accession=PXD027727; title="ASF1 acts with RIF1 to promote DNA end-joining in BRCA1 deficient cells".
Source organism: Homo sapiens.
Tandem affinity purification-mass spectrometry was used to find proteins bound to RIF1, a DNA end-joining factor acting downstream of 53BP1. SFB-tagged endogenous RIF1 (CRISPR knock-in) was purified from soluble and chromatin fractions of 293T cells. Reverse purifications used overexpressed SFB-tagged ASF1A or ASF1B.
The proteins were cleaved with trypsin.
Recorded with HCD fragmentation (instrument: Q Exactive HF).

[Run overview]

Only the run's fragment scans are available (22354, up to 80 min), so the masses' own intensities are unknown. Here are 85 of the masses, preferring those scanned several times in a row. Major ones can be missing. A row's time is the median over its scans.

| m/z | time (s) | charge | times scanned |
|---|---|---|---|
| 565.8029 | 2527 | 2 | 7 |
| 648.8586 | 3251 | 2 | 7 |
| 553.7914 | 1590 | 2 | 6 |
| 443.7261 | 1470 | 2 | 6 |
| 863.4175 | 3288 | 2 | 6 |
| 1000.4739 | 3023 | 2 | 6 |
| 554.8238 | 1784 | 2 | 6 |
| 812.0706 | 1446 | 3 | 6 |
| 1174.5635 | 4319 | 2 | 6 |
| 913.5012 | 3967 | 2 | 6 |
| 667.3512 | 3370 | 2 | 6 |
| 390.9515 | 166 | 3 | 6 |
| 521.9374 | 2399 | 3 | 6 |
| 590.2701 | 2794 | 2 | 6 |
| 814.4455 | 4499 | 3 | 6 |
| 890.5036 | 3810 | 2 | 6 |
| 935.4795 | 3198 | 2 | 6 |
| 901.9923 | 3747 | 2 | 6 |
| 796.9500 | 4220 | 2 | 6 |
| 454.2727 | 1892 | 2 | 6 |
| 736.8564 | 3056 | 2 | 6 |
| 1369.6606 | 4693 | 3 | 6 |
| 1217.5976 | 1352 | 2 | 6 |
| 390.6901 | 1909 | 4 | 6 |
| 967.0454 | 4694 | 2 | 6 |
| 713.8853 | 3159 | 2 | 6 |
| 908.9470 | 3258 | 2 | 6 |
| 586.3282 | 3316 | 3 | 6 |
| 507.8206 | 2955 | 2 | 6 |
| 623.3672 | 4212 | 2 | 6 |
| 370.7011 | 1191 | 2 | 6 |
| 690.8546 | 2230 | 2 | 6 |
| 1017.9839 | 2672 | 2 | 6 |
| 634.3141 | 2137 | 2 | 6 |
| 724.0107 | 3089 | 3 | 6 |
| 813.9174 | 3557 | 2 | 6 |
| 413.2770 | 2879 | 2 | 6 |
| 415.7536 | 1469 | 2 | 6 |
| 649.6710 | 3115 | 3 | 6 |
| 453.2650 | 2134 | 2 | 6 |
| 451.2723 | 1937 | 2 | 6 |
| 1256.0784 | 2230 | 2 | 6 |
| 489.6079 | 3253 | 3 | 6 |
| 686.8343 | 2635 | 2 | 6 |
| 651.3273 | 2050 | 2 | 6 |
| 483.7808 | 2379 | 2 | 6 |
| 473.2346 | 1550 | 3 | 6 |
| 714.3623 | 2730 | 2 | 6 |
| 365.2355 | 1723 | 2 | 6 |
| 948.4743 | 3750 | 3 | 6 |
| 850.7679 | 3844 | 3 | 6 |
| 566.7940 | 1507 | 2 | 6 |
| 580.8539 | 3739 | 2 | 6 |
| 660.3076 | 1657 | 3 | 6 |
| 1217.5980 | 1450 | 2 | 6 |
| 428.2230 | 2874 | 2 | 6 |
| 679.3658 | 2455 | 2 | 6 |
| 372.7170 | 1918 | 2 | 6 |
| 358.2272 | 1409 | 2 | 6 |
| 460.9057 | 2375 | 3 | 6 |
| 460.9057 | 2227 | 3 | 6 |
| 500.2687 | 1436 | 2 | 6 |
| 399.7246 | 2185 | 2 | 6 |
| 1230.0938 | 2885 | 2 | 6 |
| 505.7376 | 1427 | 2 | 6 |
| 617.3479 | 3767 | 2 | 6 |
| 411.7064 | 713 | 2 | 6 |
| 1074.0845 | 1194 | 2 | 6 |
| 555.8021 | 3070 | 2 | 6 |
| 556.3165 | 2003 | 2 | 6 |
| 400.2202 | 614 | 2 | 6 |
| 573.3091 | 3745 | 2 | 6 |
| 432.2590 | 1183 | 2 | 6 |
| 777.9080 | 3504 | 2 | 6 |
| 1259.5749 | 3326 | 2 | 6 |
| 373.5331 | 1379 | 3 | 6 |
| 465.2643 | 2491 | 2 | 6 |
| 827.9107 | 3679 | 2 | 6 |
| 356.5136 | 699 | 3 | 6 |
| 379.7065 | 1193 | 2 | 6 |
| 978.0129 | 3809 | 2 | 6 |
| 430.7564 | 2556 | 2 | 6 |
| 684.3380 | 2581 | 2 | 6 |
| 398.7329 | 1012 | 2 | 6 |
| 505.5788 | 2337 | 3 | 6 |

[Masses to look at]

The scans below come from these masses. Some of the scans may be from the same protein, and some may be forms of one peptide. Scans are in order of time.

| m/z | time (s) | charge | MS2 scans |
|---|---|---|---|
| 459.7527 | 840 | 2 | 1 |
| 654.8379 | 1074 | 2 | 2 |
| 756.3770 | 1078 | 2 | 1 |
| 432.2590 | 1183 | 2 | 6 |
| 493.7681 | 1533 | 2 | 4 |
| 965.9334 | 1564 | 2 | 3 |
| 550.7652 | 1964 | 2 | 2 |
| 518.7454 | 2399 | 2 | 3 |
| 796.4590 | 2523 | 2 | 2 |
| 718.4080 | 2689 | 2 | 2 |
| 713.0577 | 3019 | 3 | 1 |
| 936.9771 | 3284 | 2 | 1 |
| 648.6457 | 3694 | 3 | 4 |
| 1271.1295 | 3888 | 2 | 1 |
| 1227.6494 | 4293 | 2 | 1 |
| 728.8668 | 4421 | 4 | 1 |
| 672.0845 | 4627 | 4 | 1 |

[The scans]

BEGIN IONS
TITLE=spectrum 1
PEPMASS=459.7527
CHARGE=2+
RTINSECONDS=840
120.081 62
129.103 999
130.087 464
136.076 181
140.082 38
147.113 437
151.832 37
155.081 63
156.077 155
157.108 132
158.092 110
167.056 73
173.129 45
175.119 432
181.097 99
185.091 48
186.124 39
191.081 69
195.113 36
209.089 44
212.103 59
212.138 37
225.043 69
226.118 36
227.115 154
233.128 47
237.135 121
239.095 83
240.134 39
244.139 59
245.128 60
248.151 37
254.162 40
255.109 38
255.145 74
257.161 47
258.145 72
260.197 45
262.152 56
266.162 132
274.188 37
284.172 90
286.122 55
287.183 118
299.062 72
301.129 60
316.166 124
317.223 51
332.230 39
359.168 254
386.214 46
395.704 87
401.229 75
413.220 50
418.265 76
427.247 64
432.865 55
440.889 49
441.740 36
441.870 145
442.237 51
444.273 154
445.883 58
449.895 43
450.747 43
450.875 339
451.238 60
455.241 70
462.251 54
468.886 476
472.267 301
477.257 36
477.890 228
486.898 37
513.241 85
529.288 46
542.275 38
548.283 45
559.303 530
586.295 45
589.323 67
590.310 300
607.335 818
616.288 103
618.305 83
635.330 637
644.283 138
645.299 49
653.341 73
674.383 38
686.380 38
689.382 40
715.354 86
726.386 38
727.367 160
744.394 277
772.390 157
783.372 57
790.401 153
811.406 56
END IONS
Suggested sequence: RPFAYHK
Confidence: 98%
From: Nuclear pore complex protein Nup214 (NUP214, P35658)
Peak labels: 147.11: y1; 284.17: y2; 254.16: b2; 401.23: b3; 472.27: b4; 635.33: b5; 772.39: b6; 129.10: y1-18; 130.09: y1-17; 266.16: y2-18; 237.14: b2-17; 455.24: b4-17; 618.31: b5-17; 444.27: a4; 607.34: a5; 744.39: a6; 450.75: prec-18^2; 451.24: prec-17^2; 316.17: int. PFA; 616.29: int. PFAYH; 120.08: immonium F; 136.08: immonium Y
Probable second peptide in the scan: SRDPGMVR (2+, m/z 459.24): 175.12: y1; 244.14: b2; 274.19: y2; 359.17: b3; 462.25: y4; 513.24: b5; 559.30: y5; 644.28: b6

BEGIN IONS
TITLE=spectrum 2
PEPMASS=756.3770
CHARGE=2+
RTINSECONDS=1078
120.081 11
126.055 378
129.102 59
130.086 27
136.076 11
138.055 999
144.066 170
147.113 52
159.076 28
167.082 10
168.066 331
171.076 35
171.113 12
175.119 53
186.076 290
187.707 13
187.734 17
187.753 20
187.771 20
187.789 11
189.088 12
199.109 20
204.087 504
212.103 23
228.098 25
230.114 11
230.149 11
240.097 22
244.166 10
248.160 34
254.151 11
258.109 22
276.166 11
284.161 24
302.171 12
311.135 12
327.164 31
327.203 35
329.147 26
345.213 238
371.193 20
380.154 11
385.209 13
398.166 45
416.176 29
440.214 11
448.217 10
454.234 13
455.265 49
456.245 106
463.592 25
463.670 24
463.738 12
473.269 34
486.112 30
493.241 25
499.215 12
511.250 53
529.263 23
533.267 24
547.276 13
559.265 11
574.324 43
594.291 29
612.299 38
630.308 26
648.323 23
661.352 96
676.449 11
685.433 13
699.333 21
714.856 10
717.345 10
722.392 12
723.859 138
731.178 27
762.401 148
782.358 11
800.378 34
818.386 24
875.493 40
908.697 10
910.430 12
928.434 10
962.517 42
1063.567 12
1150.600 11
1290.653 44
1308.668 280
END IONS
Suggested sequence: ASSTSLTSTQPTK, carrying O-linked sugar of composition HexNAc1 (+203.079 Da) at an undetermined site
Confidence: 90%
From: Nuclear pore complex protein Nup214 (NUP214, P35658)
Peak labels: 147.11: y1; 248.16: y2; 345.21: y3; 473.27: y4; 574.32: y5; 661.35: y6; 762.40: y7; 875.49: y8; 962.52: y9; 1063.57: y10; 1150.60: y11; 159.08: b2; 547.28: b6; 648.32: b7; 129.10: y1-18; 130.09: y1-17; 230.15: y2-18; 327.20: y3-18; 455.27: y4-18; 456.25: y4-17; 228.10: b3-18; 329.15: b4-18; 416.18: b5-18; 529.26: b6-18; 630.31: b7-18; 717.35: b8-18; 818.39: b9-18; 138.06: oxonium HexNAc fragment; 144.07: oxonium HexNAc fragment; 168.07: oxonium HexNAc-2H2O; 186.08: oxonium HexNAc-H2O; 204.09: oxonium HexNAc; 1308.67: Y0; 171.08: int. ST-18; 171.11: int. PT-28; 189.09: int. ST; 199.11: int. PT; 212.10: int. TQ-18; 230.11: int. TQ; 284.16: int. TSL-18; 302.17: int. TSL; 327.16: int. TQP

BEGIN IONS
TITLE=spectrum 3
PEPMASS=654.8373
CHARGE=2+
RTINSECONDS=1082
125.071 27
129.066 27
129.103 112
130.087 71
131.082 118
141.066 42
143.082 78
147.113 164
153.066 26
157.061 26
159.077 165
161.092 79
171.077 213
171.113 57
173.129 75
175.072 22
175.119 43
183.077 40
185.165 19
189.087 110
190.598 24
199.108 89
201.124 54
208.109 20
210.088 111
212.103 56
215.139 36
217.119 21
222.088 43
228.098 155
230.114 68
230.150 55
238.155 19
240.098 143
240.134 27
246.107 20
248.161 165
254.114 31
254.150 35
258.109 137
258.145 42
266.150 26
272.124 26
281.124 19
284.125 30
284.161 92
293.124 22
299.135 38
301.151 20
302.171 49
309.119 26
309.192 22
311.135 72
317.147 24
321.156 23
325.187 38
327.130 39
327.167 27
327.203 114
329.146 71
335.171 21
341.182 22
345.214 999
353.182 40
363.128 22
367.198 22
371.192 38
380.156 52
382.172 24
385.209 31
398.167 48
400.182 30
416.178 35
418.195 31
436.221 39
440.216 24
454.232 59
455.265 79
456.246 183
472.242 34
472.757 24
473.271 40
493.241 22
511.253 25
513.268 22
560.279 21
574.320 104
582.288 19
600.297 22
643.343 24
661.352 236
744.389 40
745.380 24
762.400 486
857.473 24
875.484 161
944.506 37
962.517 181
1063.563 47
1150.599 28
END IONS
Suggested sequence: ASSTSLTSTQPTK
Confidence: 99%
From: Nuclear pore complex protein Nup214 (NUP214, P35658)
Peak labels: 147.11: y1; 248.16: y2; 345.21: y3; 473.27: y4; 574.32: y5; 661.35: y6; 762.40: y7; 875.48: y8; 962.52: y9; 1063.56: y10; 1150.60: y11; 159.08: b2; 246.11: b3; 129.10: y1-18; 130.09: y1-17; 230.15: y2-18; 327.20: y3-18; 455.27: y4-18; 456.25: y4-17; 643.34: y6-18; 744.39: y7-18; 745.38: y7-17; 857.47: y8-18; 944.51: y9-18; 472.76: y9-18^2; 141.07: b2-18; 228.10: b3-18; 329.15: b4-18; 416.18: b5-18; 131.08: a2; 157.06: int. SS-18; 161.09: int. ST-28; 171.08: int. ST-18; 171.11: int. PT-28; 173.13: int. SL-28; 175.07: int. SS; 189.09: int. ST; 199.11: int. PT; 201.12: int. SL; 212.10: int. TQ-18; 215.14: int. LT; 230.11: int. TQ; 284.16: int. TSL-18; 299.14: int. STQ-18; 302.17: int. TSL; 317.15: int. STQ; 327.17: int. TQP; 418.20: int. TSTQ

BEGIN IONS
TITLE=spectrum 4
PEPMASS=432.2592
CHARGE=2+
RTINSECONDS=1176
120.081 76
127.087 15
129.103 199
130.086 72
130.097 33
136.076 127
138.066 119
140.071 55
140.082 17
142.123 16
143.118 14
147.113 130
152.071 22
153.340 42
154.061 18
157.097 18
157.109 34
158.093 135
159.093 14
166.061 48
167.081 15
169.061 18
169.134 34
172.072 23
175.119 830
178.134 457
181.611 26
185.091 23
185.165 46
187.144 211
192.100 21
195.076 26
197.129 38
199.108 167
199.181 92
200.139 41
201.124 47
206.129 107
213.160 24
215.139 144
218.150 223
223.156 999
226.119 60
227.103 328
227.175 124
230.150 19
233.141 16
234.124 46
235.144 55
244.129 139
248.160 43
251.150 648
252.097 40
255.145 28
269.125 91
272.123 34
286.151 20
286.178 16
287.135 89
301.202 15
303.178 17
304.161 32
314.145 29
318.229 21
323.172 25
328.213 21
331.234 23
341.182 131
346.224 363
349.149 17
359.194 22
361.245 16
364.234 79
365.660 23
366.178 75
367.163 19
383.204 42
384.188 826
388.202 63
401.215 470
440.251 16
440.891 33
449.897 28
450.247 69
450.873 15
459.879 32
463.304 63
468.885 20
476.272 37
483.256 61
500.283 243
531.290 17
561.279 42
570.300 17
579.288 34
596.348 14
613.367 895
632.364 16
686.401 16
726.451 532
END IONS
Suggested sequence: HLLVPER
Confidence: 99%
From: Nuclear pore complex protein Nup214 (NUP214, P35658)
Peak labels: 175.12: y1; 304.16: y2; 401.22: y3; 500.28: y4; 613.37: y5; 726.45: y6; 251.15: b2; 364.23: b3; 463.30: b4; 157.11: y1-18; 158.09: y1-17; 286.15: y2-18; 287.14: y2-17; 383.20: y3-18; 384.19: y3-17; 483.26: y4-17; 233.14: b2-18; 346.22: b3-18; 223.16: a2; 169.13: int. VP-28; 185.17: int. LV-28; 197.13: int. VP; 199.11: int. PE-28; 199.18: int. LL-28; 213.16: int. LV; 227.10: int. PE; 227.18: int. LL

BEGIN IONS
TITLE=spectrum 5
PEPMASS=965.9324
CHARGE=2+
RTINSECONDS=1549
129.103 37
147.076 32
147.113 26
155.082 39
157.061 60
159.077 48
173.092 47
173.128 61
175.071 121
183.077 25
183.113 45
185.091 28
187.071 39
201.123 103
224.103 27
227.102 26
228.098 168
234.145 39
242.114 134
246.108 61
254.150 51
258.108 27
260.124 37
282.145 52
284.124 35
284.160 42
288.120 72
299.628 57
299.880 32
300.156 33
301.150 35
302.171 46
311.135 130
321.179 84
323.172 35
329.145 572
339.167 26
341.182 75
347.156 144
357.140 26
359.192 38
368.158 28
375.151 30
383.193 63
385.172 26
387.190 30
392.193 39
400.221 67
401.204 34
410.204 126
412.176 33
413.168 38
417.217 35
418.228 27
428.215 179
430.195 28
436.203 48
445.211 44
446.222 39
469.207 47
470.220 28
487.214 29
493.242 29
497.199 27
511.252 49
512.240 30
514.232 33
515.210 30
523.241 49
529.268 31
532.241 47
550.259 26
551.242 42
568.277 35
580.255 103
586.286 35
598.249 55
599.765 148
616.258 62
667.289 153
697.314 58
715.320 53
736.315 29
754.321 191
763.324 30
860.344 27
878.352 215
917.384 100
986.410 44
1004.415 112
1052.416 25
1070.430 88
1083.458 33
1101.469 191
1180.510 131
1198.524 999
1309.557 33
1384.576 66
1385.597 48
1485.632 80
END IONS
Suggested sequence: SSATVTGEPPSYSSGSDSSK
Confidence: 99%
From: Nuclear pore complex protein Nup214 (NUP214, P35658)
Peak labels: 147.11: y1; 234.15: y2; 321.18: y3; 436.20: y4; 523.24: y5; 580.26: y6; 667.29: y7; 754.32: y8; 917.38: y9; 1004.42: y10; 1101.47: y11; 551.24: y11^2; 1198.52: y12; 599.77: y12^2; 1384.58: y14; 1485.63: y15; 175.07: b2; 246.11: b3; 347.16: b4; 446.22: b5; 129.10: y1-18; 736.32: y8-18; 986.41: y10-18; 1083.46: y11-18; 1180.51: y12-18; 1309.56: y13-18; 157.06: b2-18; 228.10: b3-18; 329.15: b4-18; 428.22: b5-18; 586.29: b7-18; 715.32: b8-18; 147.08: a2; 418.23: a5; 155.08: int. AT-18; 159.08: int. SA; 173.09: int. AT; 173.13: int. TV-28; 183.11: int. TV-18; 185.09: int. PS; 187.07: int. GE; 201.12: int. TV; 227.10: int. EP; 242.11: int. SAT-18; 260.12: int. SAT; 282.15: int. PPS; 284.12: int. GEP; 284.16: int. TVT-18; 288.12: int. TGE; 302.17: int. TVT; 359.19: int. SATV; 385.17: int. TGEP; 387.19: int. VTGE; 445.21: int. PPSY; 532.24: int. PPSYS

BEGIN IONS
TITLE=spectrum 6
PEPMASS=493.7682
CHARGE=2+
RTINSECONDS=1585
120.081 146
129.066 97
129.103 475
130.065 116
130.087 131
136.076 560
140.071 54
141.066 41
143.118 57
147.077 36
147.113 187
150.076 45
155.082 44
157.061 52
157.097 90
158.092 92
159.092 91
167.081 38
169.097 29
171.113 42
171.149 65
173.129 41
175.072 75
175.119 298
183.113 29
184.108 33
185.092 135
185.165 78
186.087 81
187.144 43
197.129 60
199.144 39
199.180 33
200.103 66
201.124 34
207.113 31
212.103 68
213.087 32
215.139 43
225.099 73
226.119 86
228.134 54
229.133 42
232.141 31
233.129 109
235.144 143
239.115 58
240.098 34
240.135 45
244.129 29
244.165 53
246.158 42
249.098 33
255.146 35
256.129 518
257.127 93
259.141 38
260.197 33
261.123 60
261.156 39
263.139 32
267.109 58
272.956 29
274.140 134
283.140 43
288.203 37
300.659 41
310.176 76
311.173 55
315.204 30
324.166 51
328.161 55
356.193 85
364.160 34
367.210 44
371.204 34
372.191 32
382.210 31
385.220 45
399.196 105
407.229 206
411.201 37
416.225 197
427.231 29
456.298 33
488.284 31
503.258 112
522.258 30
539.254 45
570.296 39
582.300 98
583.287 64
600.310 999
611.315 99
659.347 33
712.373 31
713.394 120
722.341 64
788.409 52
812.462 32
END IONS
Suggested sequence: SSVLPSPSGR
Confidence: 99%
From: Nuclear pore complex protein Nup214 (NUP214, P35658)
Peak labels: 175.12: y1; 232.14: y2; 416.23: y4; 503.26: y5; 600.31: y6; 300.66: y6^2; 713.39: y7; 812.46: y8; 175.07: b2; 274.14: b3; 158.09: y1-17; 399.20: y4-17; 582.30: y6-18; 583.29: y6-17; 157.06: b2-18; 256.13: b3-18; 147.08: a2

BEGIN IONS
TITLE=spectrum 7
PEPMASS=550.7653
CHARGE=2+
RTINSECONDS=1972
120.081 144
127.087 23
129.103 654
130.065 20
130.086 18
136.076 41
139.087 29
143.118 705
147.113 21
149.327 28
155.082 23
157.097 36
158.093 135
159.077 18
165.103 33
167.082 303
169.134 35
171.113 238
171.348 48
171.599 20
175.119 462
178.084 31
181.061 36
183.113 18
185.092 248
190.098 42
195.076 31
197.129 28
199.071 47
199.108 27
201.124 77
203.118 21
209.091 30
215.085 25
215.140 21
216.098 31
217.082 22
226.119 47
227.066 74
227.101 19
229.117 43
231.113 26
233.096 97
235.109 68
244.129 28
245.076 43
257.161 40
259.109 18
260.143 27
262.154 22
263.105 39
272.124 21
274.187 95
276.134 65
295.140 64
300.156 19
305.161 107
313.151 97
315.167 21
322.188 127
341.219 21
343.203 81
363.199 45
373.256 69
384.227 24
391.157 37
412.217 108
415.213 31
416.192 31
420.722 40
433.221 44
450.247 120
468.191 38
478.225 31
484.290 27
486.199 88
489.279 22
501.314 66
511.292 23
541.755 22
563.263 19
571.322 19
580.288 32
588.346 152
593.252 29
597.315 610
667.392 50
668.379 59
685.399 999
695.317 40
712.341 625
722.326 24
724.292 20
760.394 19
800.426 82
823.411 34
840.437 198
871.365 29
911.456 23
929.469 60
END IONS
Suggested sequence: EMKDFQFR
Confidence: 99%
From: Nuclear pore complex protein Nup214 (NUP214, P35658)
Peak labels: 175.12: y1; 322.19: y2; 450.25: y3; 597.32: y4; 712.34: y5; 840.44: y6; 420.72: y6^2; 158.09: y1-17; 305.16: y2-17; 433.22: y3-17; 580.29: y4-17; 695.32: y5-17; 823.41: y6-17; 486.20: b4-18; 233.10: a2; 541.76: prec-18^2; 120.08: immonium F
Probable second peptide in the scan: VEFMDDTSR (2+, m/z 550.24): 229.12: b2; 363.20: y3; 478.23: y4; 593.25: y5; 724.29: y6; 871.37: y7

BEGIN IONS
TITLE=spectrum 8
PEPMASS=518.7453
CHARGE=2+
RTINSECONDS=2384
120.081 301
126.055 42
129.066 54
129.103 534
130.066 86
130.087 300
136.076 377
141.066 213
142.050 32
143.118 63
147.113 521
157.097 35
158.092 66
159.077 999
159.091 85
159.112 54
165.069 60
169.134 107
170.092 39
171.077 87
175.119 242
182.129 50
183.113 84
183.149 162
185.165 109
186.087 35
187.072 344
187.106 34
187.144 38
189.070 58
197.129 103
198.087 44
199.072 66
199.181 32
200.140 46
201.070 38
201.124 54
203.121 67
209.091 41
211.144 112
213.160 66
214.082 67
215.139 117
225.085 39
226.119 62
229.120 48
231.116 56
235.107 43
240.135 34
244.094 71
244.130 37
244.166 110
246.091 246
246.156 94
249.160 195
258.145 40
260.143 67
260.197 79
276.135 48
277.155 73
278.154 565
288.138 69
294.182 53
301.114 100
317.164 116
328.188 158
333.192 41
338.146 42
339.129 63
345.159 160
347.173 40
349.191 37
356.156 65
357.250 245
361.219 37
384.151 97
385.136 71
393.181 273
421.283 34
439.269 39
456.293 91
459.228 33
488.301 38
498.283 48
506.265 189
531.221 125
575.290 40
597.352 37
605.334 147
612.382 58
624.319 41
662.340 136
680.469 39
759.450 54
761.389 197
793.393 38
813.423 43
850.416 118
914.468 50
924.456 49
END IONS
Suggested sequence: DAGGMVIDMK
Confidence: 99%
From: Nuclear pore complex protein Nup214 (NUP214, P35658)
Peak labels: 147.11: y1; 278.15: y2; 393.18: y3; 506.27: y4; 605.33: y5; 793.39: y7; 850.42: y8; 187.07: b2; 244.09: b3; 301.11: b4; 531.22: b6; 129.10: y1-18; 130.09: y1-17; 260.14: y2-18; 159.08: a2; 186.09: int. AGG; 246.09: int. GGM; 288.14: int. GMV; 328.19: int. VID; 345.16: int. GGMV; 459.23: int. MVID

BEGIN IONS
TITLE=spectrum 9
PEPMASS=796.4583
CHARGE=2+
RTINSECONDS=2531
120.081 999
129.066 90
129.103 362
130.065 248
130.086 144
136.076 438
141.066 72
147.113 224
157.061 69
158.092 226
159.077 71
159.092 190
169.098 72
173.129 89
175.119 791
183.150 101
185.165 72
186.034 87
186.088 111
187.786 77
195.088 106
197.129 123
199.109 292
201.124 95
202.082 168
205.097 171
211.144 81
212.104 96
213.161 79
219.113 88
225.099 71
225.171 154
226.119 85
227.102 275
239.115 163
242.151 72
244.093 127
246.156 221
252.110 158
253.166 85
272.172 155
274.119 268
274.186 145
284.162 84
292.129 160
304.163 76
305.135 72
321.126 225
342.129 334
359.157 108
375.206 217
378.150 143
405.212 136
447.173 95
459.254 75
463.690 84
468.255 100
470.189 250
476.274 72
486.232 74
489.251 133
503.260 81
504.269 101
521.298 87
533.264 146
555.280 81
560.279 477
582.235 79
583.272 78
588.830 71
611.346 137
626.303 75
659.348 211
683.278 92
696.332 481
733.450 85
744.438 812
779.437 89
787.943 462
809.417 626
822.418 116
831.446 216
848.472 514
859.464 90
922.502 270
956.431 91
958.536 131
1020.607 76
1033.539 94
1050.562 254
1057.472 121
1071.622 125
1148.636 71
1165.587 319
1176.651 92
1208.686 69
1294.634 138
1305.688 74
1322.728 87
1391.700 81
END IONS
Suggested sequence: RLNHLVDSLQQLR
Confidence: 98%
From: Nuclear pore complex protein Nup214 (NUP214, P35658)
Peak labels: 175.12: y1; 744.44: y6; 859.46: y7; 958.54: y8; 1071.62: y9; 1208.69: y10; 1322.73: y11; 521.30: b4; 733.45: b6; 848.47: b7; 468.26: b8^2; 1176.65: b10; 588.83: b10^2; 158.09: y1-17; 1305.69: y11-17; 253.17: b2-17; 504.27: b4-17; 831.45: b7-17; 459.25: b8-18^2; 787.94: prec-17^2

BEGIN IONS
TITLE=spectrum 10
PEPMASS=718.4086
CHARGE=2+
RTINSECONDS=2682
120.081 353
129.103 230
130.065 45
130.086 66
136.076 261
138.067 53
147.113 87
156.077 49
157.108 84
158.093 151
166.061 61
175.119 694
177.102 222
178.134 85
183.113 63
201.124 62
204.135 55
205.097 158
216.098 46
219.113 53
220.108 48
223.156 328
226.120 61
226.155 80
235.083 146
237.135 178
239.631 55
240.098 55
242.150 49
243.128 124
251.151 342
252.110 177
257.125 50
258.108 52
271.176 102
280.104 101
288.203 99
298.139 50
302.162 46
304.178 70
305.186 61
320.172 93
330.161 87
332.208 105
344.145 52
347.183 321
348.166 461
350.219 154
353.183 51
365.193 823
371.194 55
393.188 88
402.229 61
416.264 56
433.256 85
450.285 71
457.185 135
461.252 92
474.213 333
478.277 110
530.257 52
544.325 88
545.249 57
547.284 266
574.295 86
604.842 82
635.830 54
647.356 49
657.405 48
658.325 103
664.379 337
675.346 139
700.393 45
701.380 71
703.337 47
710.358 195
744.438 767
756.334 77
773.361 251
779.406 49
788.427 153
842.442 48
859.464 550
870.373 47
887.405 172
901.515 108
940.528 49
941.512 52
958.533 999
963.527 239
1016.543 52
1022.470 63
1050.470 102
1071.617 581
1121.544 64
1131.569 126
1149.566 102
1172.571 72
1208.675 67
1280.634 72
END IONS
Relative to scan 9, this peptide measures about 156.10 Da lighter. The peaks in common include scan 9's y1, y6, y7, y8, y9 and y10. Shifted by that mass: that scan's b4 to 365.19 (b3 here).
Suggested sequence: LNHLVDSLQQLR
Confidence: 99%
From: Nuclear pore complex protein Nup214 (NUP214, P35658)
Peak labels: 175.12: y1; 288.20: y2; 416.26: y3; 544.33: y4; 657.41: y5; 744.44: y6; 859.46: y7; 958.53: y8; 1071.62: y9; 1208.68: y10; 604.84: y10^2; 365.19: b3; 478.28: b4; 779.41: b7; 157.11: y1-18; 158.09: y1-17; 271.18: y2-17; 842.44: y7-17; 940.53: y8-18; 941.51: y8-17; 347.18: b3-18; 348.17: b3-17; 461.25: b4-17; 675.35: b6-17; 450.29: a4; 183.11: int. SL-18; 201.12: int. SL; 223.16: int. HL-28; 242.15: int. LQ; 251.15: int. HL; 252.11: int. NH; 257.13: int. QQ; 350.22: int. HLV
Probable second peptide in the scan: RMADALDNYVIR (2+, m/z 718.87): 474.21: b4; 545.25: b5; 664.38: y5; 773.36: b7; 887.41: b8; 963.53: y8; 1050.47: b9; 1280.63: y11

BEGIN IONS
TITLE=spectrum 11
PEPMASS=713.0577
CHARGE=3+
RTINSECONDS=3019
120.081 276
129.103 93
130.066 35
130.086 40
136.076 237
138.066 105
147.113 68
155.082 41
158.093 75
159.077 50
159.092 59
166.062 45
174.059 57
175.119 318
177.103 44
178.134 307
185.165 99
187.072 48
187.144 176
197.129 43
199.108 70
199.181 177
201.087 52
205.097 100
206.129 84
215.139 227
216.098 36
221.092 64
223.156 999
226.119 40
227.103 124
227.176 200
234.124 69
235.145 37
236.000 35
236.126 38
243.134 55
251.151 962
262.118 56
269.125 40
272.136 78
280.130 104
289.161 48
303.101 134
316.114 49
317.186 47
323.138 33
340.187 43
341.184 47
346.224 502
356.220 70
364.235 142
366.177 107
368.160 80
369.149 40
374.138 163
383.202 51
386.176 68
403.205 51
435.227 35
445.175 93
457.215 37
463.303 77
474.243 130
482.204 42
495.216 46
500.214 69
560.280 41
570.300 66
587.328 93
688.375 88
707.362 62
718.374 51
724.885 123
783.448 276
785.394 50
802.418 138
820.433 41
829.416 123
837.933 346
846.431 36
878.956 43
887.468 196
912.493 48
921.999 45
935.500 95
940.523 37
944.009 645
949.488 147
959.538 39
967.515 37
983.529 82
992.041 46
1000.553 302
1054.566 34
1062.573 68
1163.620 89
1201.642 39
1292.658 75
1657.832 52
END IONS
Relative to scan 4, this peptide measures about 1273.65 Da heavier. Recurring here: that scan's b2, b3, b4 and y1.
Suggested sequence: HLLVPERETLFNTLANNR
Confidence: 99%
From: Nuclear pore complex protein Nup214 (NUP214, P35658)
Peak labels: 175.12: y1; 289.16: y2; 403.21: y3; 474.24: y4; 587.33: y5; 688.38: y6; 802.42: y7; 949.49: y8; 1062.57: y9; 1163.62: y10; 1292.66: y11; 724.89: y12^2; 837.93: y14^2; 887.47: y15^2; 944.01: y16^2; 1000.55: y17^2; 251.15: b2; 364.24: b3; 463.30: b4; 158.09: y1-17; 272.14: y2-17; 386.18: y3-17; 457.22: y4-17; 570.30: y5-17; 785.39: y7-17; 1657.83: y14-17; 829.42: y14-17^2; 878.96: y15-17^2; 935.50: y16-17^2; 992.04: y17-17^2; 346.22: b3-18; 223.16: a2; 187.14: int. TL-28; 197.13: int. VP; 199.11: int. PE-28; 199.18: int. LL-28; 215.14: int. TL; 216.10: int. NT; 227.10: int. PE; 227.18: int. LL; 234.12: int. FN-28; 262.12: int. FN; 383.20: int. PER; 120.08: immonium F

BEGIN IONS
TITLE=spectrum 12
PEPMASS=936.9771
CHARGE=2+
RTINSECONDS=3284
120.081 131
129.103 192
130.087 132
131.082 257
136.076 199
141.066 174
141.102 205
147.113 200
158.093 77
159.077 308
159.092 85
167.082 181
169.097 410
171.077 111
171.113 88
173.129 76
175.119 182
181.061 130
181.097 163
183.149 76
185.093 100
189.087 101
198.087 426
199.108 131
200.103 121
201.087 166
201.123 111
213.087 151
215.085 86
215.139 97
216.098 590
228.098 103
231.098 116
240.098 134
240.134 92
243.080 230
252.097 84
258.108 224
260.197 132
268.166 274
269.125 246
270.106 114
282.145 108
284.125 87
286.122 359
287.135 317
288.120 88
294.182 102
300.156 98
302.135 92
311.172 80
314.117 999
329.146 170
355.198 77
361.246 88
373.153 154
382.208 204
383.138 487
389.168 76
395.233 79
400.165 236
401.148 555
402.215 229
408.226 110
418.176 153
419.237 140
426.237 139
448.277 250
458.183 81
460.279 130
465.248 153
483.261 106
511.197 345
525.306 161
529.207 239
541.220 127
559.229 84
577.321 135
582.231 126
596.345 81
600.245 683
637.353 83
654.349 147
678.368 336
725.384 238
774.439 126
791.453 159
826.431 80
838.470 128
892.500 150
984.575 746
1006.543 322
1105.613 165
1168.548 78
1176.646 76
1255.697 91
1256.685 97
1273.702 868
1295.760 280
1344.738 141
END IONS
Suggested sequence: (pyro)-QMASQAPAVNTLTESTLK
Confidence: 99%
From: Nuclear pore complex protein Nup214 (NUP214, P35658)
Peak labels: 147.11: y1; 260.20: y2; 361.25: y3; 448.28: y4; 577.32: y5; 678.37: y6; 791.45: y7; 892.50: y8; 1006.54: y9; 1105.61: y10; 1176.65: y11; 1273.70: y12; 637.35: y12^2; 1344.74: y13; 243.08: b2; 314.12: b3; 401.15: b4; 529.21: b5; 600.25: b6; 129.10: y1-18; 130.09: y1-17; 1255.70: y12-18; 1256.69: y12-17; 383.14: b4-18; 511.20: b5-18; 582.23: b6-18; 215.09: a2; 286.12: a3; 373.15: a4; 240.13: int. APA; 268.17: int. PAV; 269.13: int. ASQ-18; 287.14: int. ASQ; 382.21: int. PAVN; 418.18: int. MASQ; 596.35: int. PAVNTL

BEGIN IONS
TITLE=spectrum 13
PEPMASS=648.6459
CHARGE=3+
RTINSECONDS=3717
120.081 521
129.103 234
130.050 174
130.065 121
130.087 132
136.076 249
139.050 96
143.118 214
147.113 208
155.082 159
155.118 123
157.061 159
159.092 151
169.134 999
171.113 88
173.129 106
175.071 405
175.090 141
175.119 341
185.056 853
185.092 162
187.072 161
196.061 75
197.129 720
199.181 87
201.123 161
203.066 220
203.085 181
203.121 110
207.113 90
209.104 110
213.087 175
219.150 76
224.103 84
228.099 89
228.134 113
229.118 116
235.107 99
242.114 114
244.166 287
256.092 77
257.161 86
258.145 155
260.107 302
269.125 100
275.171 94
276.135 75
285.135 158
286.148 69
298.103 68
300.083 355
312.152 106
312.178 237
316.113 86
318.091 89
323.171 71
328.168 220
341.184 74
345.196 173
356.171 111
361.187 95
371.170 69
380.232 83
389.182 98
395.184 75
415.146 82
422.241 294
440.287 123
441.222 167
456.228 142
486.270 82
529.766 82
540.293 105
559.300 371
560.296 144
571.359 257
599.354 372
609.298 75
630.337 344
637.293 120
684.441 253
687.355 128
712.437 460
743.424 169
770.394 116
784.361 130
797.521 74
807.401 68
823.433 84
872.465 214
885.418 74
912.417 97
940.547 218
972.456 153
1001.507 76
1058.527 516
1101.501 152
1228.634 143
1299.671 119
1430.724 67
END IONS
Suggested sequence: DSDPVMAGIGEEIAHFQK
Confidence: 99%
From: Nuclear pore complex protein Nup214 (NUP214, P35658)
Peak labels: 147.11: y1; 275.17: y2; 422.24: y3; 559.30: y4; 630.34: y5; 743.42: y6; 872.47: y7; 1001.51: y8; 1058.53: y9; 529.77: y9^2; 1228.63: y11; 1299.67: y12; 1430.72: y13; 203.07: b2; 318.09: b3; 415.15: b4; 129.10: y1-18; 130.09: y1-17; 257.16: y2-18; 258.15: y2-17; 185.06: b2-18; 300.08: b3-18; 175.07: a2; 228.13: int. GIG; 260.11: int. MAG; 298.10: int. GEE-18; 316.11: int. GEE; 328.17: int. PVM; 356.17: int. AHF; 456.23: int. PVMAG; 120.08: immonium F

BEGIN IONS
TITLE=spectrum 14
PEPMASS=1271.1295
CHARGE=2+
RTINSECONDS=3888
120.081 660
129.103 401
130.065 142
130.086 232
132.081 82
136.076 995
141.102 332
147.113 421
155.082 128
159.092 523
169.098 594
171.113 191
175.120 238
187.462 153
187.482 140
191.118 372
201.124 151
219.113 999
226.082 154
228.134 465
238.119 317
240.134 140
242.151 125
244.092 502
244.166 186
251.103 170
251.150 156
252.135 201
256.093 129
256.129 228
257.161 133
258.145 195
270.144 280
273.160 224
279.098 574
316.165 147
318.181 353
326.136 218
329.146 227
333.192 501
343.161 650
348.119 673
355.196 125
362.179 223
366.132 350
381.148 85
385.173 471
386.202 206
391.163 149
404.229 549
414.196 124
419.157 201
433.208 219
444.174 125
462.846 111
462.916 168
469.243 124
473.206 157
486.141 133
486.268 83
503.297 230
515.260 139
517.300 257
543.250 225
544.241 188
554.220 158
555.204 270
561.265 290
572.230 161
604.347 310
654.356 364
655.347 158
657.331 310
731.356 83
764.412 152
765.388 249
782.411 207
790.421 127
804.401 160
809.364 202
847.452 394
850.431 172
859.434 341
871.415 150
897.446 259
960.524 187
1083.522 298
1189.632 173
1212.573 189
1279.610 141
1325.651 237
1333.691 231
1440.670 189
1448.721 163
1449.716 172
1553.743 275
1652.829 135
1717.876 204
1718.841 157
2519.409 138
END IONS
Suggested sequence: FAVQDVNDVLDLEWDQHLEQK
Confidence: 90%
From: Nuclear pore complex protein Nup214 (NUP214, P35658)
Peak labels: 147.11: y1; 517.30: y4; 654.36: y5; 782.41: y6; 897.45: y7; 1083.52: y8; 1212.57: y9; 1325.65: y10; 1440.67: y11; 1553.74: y12; 1652.83: y13; 219.11: b2; 318.18: b3; 561.27: b5; 129.10: y1-18; 130.09: y1-17; 257.16: y2-18; 258.15: y2-17; 386.20: y3-18; 764.41: y6-18; 765.39: y6-17; 543.25: b5-18; 544.24: b5-17; 191.12: a2; 329.15: int. DVN; 343.16: int. VQD; 414.20: int. AVQD; 444.17: int. DVND; 120.08: immonium F; 159.09: immonium W

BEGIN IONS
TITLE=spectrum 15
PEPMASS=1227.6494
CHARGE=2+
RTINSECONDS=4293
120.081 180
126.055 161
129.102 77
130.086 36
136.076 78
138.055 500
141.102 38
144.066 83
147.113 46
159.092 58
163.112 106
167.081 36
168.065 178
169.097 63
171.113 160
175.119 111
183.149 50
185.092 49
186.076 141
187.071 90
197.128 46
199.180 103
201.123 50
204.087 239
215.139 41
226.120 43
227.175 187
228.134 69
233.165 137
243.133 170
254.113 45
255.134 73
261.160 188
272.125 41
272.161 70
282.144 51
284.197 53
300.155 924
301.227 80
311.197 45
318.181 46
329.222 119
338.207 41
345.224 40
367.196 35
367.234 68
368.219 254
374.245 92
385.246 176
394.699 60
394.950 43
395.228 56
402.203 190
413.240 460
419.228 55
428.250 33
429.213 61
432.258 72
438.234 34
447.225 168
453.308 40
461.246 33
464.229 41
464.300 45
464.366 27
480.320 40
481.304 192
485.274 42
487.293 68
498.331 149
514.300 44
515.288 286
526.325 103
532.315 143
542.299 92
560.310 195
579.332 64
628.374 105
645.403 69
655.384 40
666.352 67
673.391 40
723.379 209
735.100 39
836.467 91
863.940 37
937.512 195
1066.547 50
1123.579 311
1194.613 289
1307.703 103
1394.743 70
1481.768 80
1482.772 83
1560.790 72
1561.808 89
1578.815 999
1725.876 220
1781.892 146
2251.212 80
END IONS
Suggested sequence: LGELLFPSSLAGETLGSFSGLR with O-linked sugar of composition HexNAc1 (+203.079 Da); the site is not settled
Confidence: 90%
From: Nuclear pore complex protein Nup214 (NUP214, P35658)
Peak labels: 175.12: y1; 345.22: y3; 432.26: y4; 579.33: y5; 666.35: y6; 723.38: y7; 836.47: y8; 937.51: y9; 1066.55: y10; 1123.58: y11; 1194.61: y12; 1307.70: y13; 1394.74: y14; 1481.77: y15; 1578.82: y16; 1725.88: y17; 171.11: b2; 300.16: b3; 413.24: b4; 526.33: b5; 673.39: b6; 1560.79: y16-18; 1561.81: y16-17; 282.14: b3-18; 395.23: b4-18; 655.38: b6-18; 272.16: a3; 385.25: a4; 498.33: a5; 138.06: oxonium HexNAc fragment; 144.07: oxonium HexNAc fragment; 168.07: oxonium HexNAc-2H2O; 186.08: oxonium HexNAc-H2O; 204.09: oxonium HexNAc; 2251.21: Y0; 167.08: int. PS-18; 185.09: int. PS; 187.07: int. GE; 197.13: int. TL-18; 199.18: int. LL-28; 201.12: int. SL; 215.14: int. TL; 227.18: int. LL; 233.17: int. LF-28; 243.13: int. EL; 254.11: int. PSS-18; 261.16: int. LF; 272.13: int. PSS; 374.25: int. LLF; 120.08: immonium F; 1482.77: y15+i

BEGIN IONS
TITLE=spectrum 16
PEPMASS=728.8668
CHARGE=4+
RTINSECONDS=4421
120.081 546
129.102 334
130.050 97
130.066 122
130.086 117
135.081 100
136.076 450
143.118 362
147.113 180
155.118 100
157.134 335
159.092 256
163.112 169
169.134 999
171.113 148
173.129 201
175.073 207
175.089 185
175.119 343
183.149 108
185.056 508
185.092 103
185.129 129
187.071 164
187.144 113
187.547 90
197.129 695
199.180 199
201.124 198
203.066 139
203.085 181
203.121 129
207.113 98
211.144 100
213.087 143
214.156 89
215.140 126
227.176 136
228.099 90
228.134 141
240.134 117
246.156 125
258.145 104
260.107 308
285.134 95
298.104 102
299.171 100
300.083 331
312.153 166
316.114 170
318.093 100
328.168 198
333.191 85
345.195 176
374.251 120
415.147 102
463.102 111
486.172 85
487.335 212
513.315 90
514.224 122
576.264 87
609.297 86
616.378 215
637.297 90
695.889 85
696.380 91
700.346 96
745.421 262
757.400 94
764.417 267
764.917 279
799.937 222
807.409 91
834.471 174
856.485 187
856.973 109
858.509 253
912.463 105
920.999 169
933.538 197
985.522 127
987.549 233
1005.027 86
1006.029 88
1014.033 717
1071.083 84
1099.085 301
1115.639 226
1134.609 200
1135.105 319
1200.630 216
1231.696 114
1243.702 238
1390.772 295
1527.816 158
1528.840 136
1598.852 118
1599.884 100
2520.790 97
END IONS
Against scan 13, this peptide measures about 968.52 Da heavier. Recurring here: scan 13's b2, b3 and b4. Moved by the same mass: scan 13's y1 to 1115.64 (y9 here), y2 to 1243.70 (y10 here), y3 to 1390.77 (y11 here), y4 to 1527.82 (y12 here), y5 to 1598.85 (y13 here).
Suggested sequence: DSDPVMAGIGEEIAHFQKELEELKAR
Confidence: 99%
From: Nuclear pore complex protein Nup214 (NUP214, P35658)
Peak labels: 175.12: y1; 246.16: y2; 374.25: y3; 487.34: y4; 616.38: y5; 745.42: y6; 858.51: y7; 987.55: y8; 1115.64: y9; 1243.70: y10; 1390.77: y11; 695.89: y11^2; 1527.82: y12; 764.42: y12^2; 1598.85: y13; 799.94: y13^2; 856.49: y14^2; 921.00: y15^2; 985.52: y16^2; 1014.03: y17^2; 1099.09: y19^2; 1134.61: y20^2; 203.07: b2; 318.09: b3; 415.15: b4; 1005.03: y17-18^2; 185.06: b2-18; 300.08: b3-18; 175.07: a2; 228.13: int. GIG; 260.11: int. MAG; 298.10: int. GEE-18; 299.17: int. AGIG; 312.15: int. DPV; 316.11: int. GEE; 328.17: int. PVM; 120.08: immonium F; 764.92: y12^2+i; 1135.11: y20^2+i

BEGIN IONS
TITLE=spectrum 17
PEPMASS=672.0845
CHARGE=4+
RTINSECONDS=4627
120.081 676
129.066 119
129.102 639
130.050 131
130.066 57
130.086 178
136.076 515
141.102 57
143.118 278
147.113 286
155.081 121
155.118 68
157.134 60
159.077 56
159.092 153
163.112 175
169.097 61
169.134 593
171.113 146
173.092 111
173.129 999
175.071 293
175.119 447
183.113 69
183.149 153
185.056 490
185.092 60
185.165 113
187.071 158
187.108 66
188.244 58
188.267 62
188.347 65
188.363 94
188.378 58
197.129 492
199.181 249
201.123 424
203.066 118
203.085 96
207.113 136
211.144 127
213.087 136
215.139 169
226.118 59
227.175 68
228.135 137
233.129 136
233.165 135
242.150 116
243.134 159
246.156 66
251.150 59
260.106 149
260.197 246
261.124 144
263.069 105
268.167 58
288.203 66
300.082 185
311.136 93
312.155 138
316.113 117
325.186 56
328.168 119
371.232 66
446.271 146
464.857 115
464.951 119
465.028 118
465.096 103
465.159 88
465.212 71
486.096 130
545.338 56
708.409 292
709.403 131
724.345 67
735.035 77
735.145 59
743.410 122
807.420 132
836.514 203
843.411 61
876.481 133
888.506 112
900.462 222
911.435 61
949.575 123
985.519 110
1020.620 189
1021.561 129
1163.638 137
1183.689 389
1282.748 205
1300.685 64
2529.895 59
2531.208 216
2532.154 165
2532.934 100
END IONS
Compared with scan 16, this peptide measures about 227.13 Da lighter. The peaks in common include scan 16's b2. Moved by the same mass, divided by the ion's charge: that scan's y4 to 260.20 (y2 here), y9 to 888.51 (y7 here), y11 to 1163.64 (y9 here), y12 to 1300.69 (y10 here), y15^2 to 807.42 (y13^2 here).
Suggested sequence: DSDPVMAGIGEEIAHFQKELEELK
Confidence: 90%
From: Nuclear pore complex protein Nup214 (NUP214, P35658)
Peak labels: 147.11: y1; 260.20: y2; 888.51: y7; 1163.64: y9; 1300.69: y10; 807.42: y13^2; 900.46: y15^2; 985.52: y17^2; 203.07: b2; 129.10: y1-18; 130.09: y1-17; 371.23: y3-18; 185.06: b2-18; 300.08: b3-18; 175.07: a2; 120.08: immonium F

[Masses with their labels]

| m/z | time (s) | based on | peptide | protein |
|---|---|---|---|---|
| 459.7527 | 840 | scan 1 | RPFAYHK | NUP214 |
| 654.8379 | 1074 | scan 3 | ASSTSLTSTQPTK | NUP214 |
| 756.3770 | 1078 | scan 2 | ASSTSLTSTQPTK with O-linked sugar of composition HexNAc1 (+203.079 Da); the site is not settled | NUP214 |
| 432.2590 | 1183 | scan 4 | HLLVPER | NUP214 |
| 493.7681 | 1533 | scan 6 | SSVLPSPSGR | NUP214 |
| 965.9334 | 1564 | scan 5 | SSATVTGEPPSYSSGSDSSK | NUP214 |
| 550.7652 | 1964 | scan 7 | EMKDFQFR | NUP214 |
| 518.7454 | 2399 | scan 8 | DAGGMVIDMK | NUP214 |
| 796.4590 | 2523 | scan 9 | RLNHLVDSLQQLR | NUP214 |
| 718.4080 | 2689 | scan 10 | LNHLVDSLQQLR | NUP214 |
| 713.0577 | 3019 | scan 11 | HLLVPERETLFNTLANNR | NUP214 |
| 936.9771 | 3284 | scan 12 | (pyro)-QMASQAPAVNTLTESTLK | NUP214 |
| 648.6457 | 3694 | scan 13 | DSDPVMAGIGEEIAHFQK | NUP214 |
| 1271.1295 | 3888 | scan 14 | FAVQDVNDVLDLEWDQHLEQK | NUP214 |
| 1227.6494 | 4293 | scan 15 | LGELLFPSSLAGETLGSFSGLR with O-linked sugar of composition HexNAc1 (+203.079 Da) (unlocalised) | NUP214 |
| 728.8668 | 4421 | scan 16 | DSDPVMAGIGEEIAHFQKELEELKAR | NUP214 |
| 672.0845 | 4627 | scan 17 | DSDPVMAGIGEEIAHFQKELEELK | NUP214 |

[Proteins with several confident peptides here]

- Scans 1, 2, 3, 4, 5, 6, 7, 8, 9, 10, 11, 12, 13, 14, 15, 16 and 17: 16 peptides of Nuclear pore complex protein Nup214 (NUP214, P35658). These scans cover residues 13-20, 137-143, 147-156, 491-510, 641-650, 698-723, 823-843, 848-865, 874-886, 1100-1117, 1317-1338 and 1352-1364 of its 2090 residues.